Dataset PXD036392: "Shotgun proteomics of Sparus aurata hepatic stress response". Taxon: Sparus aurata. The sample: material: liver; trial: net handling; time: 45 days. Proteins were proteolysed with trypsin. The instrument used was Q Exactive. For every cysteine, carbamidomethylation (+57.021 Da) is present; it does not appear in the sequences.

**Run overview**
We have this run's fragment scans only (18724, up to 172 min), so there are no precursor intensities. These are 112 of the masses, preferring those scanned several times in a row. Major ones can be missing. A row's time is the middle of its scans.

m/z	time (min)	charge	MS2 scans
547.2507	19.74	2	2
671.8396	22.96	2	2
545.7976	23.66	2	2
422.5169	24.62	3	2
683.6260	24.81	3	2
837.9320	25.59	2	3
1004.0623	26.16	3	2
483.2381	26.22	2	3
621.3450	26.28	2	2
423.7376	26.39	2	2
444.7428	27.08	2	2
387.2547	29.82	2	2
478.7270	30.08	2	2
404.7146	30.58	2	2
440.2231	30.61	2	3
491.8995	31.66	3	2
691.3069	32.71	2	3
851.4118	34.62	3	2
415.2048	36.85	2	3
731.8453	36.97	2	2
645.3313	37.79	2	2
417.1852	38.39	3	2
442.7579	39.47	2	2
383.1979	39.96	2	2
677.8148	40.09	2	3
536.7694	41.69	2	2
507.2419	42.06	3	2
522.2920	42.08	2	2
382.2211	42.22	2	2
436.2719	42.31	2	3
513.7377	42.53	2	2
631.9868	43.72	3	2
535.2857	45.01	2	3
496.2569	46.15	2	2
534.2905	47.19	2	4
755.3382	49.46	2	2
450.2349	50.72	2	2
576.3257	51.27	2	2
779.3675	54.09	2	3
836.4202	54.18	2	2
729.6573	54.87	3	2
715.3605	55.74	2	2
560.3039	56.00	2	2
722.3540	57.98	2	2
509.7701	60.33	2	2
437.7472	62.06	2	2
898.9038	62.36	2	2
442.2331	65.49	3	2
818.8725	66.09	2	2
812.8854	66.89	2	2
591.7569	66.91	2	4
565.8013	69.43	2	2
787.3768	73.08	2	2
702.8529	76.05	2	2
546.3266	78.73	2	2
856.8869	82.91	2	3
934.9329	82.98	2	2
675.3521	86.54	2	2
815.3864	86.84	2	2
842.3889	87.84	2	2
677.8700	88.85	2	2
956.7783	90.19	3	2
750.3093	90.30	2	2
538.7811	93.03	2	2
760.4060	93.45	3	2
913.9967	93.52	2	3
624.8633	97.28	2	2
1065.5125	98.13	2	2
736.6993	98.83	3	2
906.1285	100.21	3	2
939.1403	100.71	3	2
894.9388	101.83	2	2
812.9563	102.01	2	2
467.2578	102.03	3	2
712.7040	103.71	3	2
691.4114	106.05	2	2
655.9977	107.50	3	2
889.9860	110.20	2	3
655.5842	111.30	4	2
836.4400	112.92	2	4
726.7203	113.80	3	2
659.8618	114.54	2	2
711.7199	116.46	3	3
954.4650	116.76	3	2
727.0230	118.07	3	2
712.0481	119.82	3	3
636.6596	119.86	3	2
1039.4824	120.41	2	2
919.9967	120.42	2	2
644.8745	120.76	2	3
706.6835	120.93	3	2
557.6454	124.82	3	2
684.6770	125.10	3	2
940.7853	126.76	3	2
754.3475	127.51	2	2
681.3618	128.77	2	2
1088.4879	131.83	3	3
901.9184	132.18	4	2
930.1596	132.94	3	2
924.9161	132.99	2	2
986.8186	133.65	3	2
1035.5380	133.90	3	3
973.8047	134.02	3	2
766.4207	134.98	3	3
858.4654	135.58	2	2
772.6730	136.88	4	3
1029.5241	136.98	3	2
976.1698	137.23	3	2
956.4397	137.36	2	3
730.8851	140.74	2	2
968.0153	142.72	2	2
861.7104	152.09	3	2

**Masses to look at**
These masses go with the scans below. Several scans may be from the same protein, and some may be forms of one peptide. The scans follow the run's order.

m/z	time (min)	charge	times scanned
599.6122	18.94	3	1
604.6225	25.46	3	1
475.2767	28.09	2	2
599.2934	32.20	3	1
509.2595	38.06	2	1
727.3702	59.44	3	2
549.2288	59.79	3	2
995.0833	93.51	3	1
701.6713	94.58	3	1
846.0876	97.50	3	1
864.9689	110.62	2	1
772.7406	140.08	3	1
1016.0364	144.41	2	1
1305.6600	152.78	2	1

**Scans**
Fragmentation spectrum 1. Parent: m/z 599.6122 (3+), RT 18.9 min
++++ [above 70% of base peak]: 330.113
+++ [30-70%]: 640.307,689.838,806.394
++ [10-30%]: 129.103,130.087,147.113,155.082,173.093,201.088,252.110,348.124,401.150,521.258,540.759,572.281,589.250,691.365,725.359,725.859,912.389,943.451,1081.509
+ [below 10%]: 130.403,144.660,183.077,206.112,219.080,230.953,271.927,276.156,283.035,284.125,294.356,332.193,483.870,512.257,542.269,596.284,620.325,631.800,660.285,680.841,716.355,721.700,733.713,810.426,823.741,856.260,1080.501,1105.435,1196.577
Explained peaks:
y1 147.113
y2 276.156
y5 521.258
y6 620.325
y7 691.365
y8 806.394
y9 943.451
y10 1080.501
y10^2 540.759
y12^2 640.307
y13^2 689.838
y14^2 725.359
b2 201.088
b3 348.124
y1-18 129.103
y1-17 130.087
y12-17^2 631.800
y13-18^2 680.841
y14-18^2 716.355
b2-18 183.077
b3-64 284.125
b3-18 330.113
b4-18 401.150
a2 173.093
int(AM[Oxidation]) 219.080
y14^2 13C 725.859
y10 13C 1081.509
Interpretation: EAM[Oxidation]AVAQHHDAVSGTEK (0.99)

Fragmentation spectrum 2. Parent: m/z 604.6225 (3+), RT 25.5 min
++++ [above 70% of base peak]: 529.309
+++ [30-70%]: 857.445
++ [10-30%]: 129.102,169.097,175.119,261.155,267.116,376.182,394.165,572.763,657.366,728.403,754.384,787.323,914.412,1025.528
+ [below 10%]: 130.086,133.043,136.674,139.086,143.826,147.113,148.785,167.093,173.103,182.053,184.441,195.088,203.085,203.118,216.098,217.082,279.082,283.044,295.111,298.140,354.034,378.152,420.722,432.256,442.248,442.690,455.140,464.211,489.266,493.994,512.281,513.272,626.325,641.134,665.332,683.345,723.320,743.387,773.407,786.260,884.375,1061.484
Explained peaks:
y1 175.119
y4 432.256
y5 529.309
y6 657.366
y7 728.403
y8 857.445
y10 1025.528
y10^2 513.272
b2 279.082
b3 378.152
b7 787.323
b7^2 394.165
b8 884.375
b8^2 442.690
y5-17 512.281
b7-64 723.320
int(GH-28) 167.093
int(PA) 169.097
int(GH) 195.088
int(TN) 216.098
int(PAE) 298.140
Interpretation: MM[Oxidation]VGHTNPAEAQPGTVR (0.55); or M[Oxidation]MVGHTNPAEAQPGTVR (0.45)
Positional isomers that this scan does not fully resolve.

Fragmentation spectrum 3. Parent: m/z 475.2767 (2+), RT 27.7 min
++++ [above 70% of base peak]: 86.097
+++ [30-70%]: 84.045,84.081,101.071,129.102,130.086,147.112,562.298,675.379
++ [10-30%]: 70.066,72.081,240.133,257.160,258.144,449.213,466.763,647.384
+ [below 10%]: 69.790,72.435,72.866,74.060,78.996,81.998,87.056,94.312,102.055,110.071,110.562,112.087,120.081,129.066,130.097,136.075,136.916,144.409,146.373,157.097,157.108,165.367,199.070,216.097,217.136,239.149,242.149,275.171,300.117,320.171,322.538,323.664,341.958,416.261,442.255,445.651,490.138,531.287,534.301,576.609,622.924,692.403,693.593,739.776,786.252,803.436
Explained peaks:
y1 147.112
y2 275.171
b2 320.171
b3 449.213
b4 562.298
b5 675.379
b6 803.436
y1-18 129.102
y1-17 130.086
y2-18 257.160
y2-17 258.144
a4 534.301
a5 647.384
precursor-17^2 466.763
int(LQ) 242.149
imm. E-18 84.045
imm. K-17 84.081
imm. L/I 86.097
imm. Q 101.071
imm. E 102.055
imm. R-17 112.087
imm. Y 136.075
Interpretation: RYELLQK (0.70)

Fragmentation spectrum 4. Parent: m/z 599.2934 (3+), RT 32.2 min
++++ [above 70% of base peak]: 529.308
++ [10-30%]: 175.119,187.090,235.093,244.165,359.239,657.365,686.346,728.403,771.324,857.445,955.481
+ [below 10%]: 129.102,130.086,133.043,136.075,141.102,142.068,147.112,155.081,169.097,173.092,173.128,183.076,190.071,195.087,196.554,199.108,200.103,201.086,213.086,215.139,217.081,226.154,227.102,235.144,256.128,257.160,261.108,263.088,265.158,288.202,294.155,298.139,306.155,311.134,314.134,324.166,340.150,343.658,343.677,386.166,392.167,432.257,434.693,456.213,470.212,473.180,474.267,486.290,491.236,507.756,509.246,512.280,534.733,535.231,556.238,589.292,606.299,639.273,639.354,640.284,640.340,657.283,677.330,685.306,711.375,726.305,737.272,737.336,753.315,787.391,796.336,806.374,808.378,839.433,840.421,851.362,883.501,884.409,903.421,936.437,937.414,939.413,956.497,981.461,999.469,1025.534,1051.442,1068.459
Explained peaks:
y1 175.119
y4 432.257
y5 529.308
y5^2 265.158
y6 657.365
y7 728.403
y8 857.445
y10 1025.534
b2 263.088
b5 556.238
b6 657.283
b7 771.324
b7^2 386.166
b8^2 434.693
b9 939.413
b9^2 470.212
b10 1068.459
b10^2 534.733
y2-17 257.160
y5-17 512.280
y6-18 639.354
y6-17 640.340
y7-17 711.375
y8-18 839.433
y8-17 840.421
b6-18 639.273
b7-18 753.315
a2 235.093
int(PA-28) 141.102
int(PG) 155.081
int(PA) 169.097
int(AE-28) 173.092
int(AE-18) 183.076
int(GH) 195.087
int(AQ) 200.103
int(AE) 201.086
int(PGT) 256.128
int(VGH) 294.155
int(PAE) 298.139
Interpretation: MMVGHTNPAEAQPGTVR (0.99)
Likely co-fragmented peptide: VSHPSCQPDTPDDLRA, 3+, precursor 598.94. Ions: b3 324.166, y3 359.239, y4 474.267, y5 589.292, y6 686.346, y7 787.391, b7 796.336, y9 999.469

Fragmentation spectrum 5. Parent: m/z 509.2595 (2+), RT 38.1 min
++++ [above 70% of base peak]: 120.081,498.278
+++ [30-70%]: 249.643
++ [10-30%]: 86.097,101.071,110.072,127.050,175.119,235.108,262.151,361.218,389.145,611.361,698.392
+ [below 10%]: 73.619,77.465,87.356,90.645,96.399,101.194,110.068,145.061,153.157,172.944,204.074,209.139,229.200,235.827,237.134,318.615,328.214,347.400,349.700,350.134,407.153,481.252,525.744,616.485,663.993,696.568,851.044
Explained peaks:
y1 175.119
y2 262.151
y3 361.218
y4 498.278
y4^2 249.643
y5 611.361
y6 698.392
y6^2 349.700
b4 407.153
y4-17 481.252
b4-18 389.145
a2 145.061
int(HV-28) 209.139
int(FS) 235.108
int(HV) 237.134
int(DFS) 350.134
imm. L/I 86.097
imm. H 110.072
imm. F 120.081
Interpretation: GDFSIHVSR (0.99)

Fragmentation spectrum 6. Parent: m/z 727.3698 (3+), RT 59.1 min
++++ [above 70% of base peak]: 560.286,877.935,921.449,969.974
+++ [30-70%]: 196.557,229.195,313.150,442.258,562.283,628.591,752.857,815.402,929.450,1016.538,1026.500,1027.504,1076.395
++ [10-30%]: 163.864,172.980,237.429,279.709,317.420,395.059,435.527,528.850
Explained peaks: nothing assigned
Interpretation: not identified

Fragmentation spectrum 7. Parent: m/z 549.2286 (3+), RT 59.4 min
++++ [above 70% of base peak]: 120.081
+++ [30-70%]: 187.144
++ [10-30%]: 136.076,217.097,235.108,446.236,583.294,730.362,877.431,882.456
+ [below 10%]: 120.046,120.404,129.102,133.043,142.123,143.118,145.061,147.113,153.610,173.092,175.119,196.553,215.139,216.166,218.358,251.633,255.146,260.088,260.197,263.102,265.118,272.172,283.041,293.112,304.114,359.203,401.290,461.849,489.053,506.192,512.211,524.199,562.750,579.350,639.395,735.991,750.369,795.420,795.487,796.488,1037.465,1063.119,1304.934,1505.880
Explained peaks:
y1 175.119
y2 272.172
y3 359.203
y4 446.236
y5 583.294
y6 730.362
y7 877.431
y8 1037.465
y9^2 562.750
b2 263.102
y2-17 255.146
a2 235.108
int(GS) 145.061
int(DGS) 260.088
imm. F 120.081
imm. C(cam) 133.043
Interpretation: FDGSDSCFFHSSPR (0.99)

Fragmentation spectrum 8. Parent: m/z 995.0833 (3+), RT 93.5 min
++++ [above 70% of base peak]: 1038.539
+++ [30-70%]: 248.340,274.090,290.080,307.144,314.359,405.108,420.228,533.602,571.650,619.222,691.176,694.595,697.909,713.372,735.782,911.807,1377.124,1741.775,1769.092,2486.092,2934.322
Explained peaks:
y2 307.144
y3 420.228
y6 713.372
y9 1038.539
b2 290.080
b3 405.108
b6-18 691.176
Interpretation: CEDCGSLLSEGDNQGCYPLDGHVLCK (0.60)

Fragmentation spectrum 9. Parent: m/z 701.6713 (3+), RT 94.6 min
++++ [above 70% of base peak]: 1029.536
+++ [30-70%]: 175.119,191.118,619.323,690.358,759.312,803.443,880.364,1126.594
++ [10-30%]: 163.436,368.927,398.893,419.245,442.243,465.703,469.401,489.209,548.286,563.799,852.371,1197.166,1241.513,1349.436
Explained peaks:
y1 175.119
y3 419.245
y4 548.286
y5 619.323
y6 690.358
y7 803.443
y9 1029.536
y10 1126.594
y10^2 563.799
b7 880.364
b8^2 489.209
a2 191.118
a7 852.371
Interpretation: FACSREEPPPELAAEMLR (0.99)

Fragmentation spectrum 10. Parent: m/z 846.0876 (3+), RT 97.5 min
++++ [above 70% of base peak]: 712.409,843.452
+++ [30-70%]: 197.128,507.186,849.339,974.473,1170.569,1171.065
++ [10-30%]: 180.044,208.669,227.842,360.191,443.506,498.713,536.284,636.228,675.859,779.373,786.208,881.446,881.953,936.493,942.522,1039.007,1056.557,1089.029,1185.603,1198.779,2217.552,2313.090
Explained peaks:
y4 536.284
y8 936.493
y16^2 881.446
y18^2 974.473
y20^2 1089.029
y21^2 1170.569
b2 197.128
b3 360.191
y16^2 13C 881.953
y21^2 13C 1171.065
Interpretation: PVYTQADSAGRPDELPGVFPYTR (0.90)

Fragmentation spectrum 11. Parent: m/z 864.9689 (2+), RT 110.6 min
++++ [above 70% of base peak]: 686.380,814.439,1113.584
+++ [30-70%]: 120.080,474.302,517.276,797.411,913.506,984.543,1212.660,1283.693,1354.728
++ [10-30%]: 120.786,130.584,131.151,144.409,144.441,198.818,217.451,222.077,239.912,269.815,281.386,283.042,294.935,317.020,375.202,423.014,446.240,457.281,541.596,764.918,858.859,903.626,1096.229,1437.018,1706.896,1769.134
Explained peaks:
y4 474.302
y6 686.380
y7 814.439
y8 913.506
y9 984.543
y10 1113.584
y11 1212.660
y12 1283.693
y13 1354.728
b4 375.202
b5 446.240
b6 517.276
y4-17 457.281
y7-17 797.411
imm. F 120.080
Interpretation: GVFAAAVEAVQPDTVVR (0.99)

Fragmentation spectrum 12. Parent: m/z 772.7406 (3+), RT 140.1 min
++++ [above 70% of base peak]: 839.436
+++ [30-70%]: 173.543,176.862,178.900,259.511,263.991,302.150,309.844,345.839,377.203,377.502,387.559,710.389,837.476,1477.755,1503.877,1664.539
Explained peaks:
y3 377.203
y7 837.476
y13 1477.755
b8 839.436
Interpretation: ERGAPLNTPVTEDVFSILTEK (0.60)

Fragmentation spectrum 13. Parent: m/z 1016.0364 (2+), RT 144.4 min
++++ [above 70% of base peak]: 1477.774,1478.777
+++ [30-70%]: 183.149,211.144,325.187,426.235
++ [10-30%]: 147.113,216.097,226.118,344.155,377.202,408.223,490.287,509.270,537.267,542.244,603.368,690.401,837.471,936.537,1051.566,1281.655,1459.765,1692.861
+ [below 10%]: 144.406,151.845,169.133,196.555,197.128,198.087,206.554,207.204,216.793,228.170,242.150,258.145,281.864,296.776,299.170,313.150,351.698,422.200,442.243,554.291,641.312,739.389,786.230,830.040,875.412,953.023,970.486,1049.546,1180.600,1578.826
Explained peaks:
y1 147.113
y3 377.202
y4 490.287
y5 603.368
y6 690.401
y7 837.471
y8 936.537
y9 1051.566
y10 1180.600
y11 1281.655
y13 1477.774
y13^2 739.389
y14 1578.826
y15 1692.861
b3 226.118
b6 554.291
y2-18 258.145
y13-18 1459.765
b6-17 537.267
int(PV-28) 169.133
int(PL-28) 183.149
int(PV) 197.128
int(NT-18) 198.087
int(PL) 211.144
int(NT) 216.097
int(NTP) 313.150
int(PLN) 325.187
int(PLNT) 426.235
int(PVTED) 542.244
int(PVTEDV) 641.312
y13 13C 1478.777
Interpretation: GAPLNTPVTEDVFSILTEK (0.99)

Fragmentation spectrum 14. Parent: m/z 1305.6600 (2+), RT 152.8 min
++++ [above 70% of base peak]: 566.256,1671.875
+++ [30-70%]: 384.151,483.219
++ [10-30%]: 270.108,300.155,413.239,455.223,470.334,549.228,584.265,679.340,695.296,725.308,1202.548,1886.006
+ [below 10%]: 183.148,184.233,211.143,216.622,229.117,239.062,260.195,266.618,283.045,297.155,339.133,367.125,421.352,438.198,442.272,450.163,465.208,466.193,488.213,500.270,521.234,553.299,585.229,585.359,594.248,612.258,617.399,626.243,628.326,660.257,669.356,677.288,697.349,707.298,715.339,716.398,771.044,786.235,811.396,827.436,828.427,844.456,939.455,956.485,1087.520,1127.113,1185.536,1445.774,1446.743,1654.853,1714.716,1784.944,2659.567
Explained peaks:
y2 260.195
y4 470.334
y5 585.359
y6 716.398
y7 844.456
y12 1445.774
y14 1671.875
y15 1784.944
y16 1886.006
b6 626.243
b7 725.308
y7-17 827.436
y14-17 1654.853
b7-18 707.298
int(PGD) 270.108
int(PGDN) 384.151
int(PGDNV) 483.219
int(PEFN) 488.213
int(PGDNVT) 584.265
int(PEFNNL) 715.339
Interpretation: [Acetyl]-AEPGDNVTIPEFNNLLQMDPLLK (0.90)

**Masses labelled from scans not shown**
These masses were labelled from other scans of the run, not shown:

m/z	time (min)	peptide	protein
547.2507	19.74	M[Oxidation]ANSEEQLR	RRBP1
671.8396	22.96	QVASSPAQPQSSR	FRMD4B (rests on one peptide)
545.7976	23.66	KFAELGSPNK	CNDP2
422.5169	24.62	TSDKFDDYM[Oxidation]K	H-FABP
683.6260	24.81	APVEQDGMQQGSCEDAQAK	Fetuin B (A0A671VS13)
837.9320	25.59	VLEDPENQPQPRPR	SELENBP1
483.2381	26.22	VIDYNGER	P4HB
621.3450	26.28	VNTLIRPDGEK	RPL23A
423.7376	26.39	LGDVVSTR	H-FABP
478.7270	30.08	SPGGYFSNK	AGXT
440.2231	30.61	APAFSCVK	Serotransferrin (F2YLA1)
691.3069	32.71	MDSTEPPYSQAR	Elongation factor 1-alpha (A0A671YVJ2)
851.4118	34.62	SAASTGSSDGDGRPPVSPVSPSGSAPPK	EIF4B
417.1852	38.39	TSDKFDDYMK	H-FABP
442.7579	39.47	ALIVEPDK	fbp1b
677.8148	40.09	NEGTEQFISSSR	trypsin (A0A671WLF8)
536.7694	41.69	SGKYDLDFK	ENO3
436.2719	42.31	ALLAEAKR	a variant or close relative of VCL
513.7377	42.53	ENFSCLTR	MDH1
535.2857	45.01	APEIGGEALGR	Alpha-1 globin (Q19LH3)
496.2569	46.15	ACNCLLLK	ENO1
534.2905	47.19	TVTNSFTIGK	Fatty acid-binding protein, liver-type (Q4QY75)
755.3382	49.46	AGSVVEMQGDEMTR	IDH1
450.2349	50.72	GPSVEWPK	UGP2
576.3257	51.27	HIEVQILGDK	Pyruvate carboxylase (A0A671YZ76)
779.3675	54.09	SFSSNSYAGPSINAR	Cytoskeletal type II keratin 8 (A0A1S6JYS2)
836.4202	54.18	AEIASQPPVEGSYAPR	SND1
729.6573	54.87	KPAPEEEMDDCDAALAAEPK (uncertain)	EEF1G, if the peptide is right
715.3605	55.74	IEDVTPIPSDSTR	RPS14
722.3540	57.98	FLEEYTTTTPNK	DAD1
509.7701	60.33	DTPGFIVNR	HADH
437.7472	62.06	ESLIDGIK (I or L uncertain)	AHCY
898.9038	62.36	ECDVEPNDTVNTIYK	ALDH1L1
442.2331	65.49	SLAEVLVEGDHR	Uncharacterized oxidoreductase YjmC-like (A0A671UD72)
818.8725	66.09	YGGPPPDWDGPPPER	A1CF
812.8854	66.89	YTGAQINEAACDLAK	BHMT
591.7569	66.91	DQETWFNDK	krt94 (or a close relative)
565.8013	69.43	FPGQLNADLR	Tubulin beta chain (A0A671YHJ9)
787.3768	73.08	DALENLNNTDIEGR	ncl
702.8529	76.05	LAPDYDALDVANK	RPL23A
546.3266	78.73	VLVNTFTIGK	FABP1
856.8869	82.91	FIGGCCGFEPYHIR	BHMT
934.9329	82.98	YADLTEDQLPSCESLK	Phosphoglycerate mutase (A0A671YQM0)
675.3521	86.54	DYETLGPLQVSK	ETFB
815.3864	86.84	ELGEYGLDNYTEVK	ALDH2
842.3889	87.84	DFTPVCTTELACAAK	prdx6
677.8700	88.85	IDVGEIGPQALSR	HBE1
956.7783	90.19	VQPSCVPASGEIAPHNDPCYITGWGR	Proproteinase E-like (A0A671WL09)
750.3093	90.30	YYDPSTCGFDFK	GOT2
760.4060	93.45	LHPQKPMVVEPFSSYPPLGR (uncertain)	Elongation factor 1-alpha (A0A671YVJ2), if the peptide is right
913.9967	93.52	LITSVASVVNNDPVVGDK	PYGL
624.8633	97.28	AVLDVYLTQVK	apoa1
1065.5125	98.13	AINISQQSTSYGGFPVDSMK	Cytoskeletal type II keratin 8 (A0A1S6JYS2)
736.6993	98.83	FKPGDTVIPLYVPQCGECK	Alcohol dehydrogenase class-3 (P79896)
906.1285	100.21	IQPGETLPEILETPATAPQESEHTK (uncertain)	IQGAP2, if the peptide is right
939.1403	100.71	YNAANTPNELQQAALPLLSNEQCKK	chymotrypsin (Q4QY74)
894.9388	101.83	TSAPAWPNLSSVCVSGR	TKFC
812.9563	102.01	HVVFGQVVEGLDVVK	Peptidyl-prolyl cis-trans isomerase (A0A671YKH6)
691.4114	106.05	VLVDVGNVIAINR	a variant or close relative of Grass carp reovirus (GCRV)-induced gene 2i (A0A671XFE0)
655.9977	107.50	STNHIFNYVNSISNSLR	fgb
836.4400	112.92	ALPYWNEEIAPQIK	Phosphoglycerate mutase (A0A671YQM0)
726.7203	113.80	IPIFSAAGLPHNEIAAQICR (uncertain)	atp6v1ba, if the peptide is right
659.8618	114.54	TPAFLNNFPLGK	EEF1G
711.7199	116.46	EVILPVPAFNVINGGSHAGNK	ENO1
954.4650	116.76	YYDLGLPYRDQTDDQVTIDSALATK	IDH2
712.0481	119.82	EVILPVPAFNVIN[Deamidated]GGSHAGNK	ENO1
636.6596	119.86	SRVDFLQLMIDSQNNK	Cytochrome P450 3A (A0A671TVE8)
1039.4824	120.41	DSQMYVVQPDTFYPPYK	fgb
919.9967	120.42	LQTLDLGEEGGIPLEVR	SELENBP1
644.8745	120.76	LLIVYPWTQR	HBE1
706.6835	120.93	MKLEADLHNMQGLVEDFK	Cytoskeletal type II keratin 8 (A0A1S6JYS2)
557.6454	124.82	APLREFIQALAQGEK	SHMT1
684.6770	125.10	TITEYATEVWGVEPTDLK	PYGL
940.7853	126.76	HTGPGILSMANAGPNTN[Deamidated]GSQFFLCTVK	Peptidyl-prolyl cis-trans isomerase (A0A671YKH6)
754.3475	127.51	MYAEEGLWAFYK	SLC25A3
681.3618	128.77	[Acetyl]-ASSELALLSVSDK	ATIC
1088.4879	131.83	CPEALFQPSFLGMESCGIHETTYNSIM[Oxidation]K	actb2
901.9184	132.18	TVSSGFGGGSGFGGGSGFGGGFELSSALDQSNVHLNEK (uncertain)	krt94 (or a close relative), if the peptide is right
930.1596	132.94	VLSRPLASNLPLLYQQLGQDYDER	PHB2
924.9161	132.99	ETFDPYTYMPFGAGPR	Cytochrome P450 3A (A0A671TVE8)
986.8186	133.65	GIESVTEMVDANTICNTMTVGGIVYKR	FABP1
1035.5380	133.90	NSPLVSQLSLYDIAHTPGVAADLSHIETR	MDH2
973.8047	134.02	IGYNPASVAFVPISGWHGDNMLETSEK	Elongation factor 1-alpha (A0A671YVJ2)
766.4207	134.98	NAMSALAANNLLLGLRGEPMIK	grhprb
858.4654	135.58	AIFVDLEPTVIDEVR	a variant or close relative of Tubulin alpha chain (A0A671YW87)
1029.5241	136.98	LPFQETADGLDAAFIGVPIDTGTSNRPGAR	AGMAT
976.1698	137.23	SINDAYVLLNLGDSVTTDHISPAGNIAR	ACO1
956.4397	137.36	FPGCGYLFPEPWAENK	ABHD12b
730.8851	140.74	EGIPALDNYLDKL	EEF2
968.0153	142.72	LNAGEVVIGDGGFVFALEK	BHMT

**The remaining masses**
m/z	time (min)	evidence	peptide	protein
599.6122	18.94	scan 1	EAM[Oxidation]AVAQHHDAVSGTEK	MAN2B1
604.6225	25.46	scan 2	MM[Oxidation]VGHTNPAEAQPGTVR (site uncertain)	NME4
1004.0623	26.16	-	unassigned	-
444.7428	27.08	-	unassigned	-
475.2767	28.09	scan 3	RYELLQK (uncertain)	GBE1, if the peptide is right
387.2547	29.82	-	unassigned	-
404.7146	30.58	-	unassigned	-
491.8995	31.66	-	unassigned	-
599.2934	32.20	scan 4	MMVGHTNPAEAQPGTVR	NME4
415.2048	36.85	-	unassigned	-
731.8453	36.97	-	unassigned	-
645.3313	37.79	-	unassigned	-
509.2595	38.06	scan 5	GDFSIHVSR	NME4
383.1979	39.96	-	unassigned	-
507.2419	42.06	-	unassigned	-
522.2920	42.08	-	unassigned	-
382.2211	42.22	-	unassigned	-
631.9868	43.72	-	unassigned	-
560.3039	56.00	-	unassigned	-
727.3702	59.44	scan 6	unassigned	-
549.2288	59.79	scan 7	FDGSDSCFFHSSPR	GBE1
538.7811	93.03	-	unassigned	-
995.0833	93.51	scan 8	CEDCGSLLSEGDNQGCYPLDGHVLCK (uncertain)	LPP, if the peptide is right
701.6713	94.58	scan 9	FACSREEPPPELAAEMLR	GLYCTK
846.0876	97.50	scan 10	PVYTQADSAGRPDELPGVFPYTR	MMUT
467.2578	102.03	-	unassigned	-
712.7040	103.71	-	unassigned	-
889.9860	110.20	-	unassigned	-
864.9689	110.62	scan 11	GVFAAAVEAVQPDTVVR	GLYCTK
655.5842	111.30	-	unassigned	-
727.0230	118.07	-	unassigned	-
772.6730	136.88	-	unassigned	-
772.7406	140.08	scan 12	ERGAPLNTPVTEDVFSILTEK (uncertain)	ETFDH, if the peptide is right
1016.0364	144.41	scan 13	GAPLNTPVTEDVFSILTEK	ETFDH
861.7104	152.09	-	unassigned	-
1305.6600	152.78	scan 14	[Acetyl]-AEPGDNVTIPEFNNLLQMDPLLK	GBE1

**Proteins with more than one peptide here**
- Scans 2, 4 and 5: 2 peptides of Nucleoside diphosphate kinase (NME4, A0A671W9T0). These scans cover residues 129-154 of its 193 residues.
- Scans 7 and 14: 2 peptides of 1,4-alpha-glucan branching enzyme (GBE1, A0A671V463). These scans cover residues 2-24 and 288-301 of its 689 residues. Scan 3 may belong here too.
- Scans 9 and 11: 2 peptides of Glycerate kinase (GLYCTK, A0A671W8V3). These scans cover residues 37-53 and 351-368 of its 524 residues.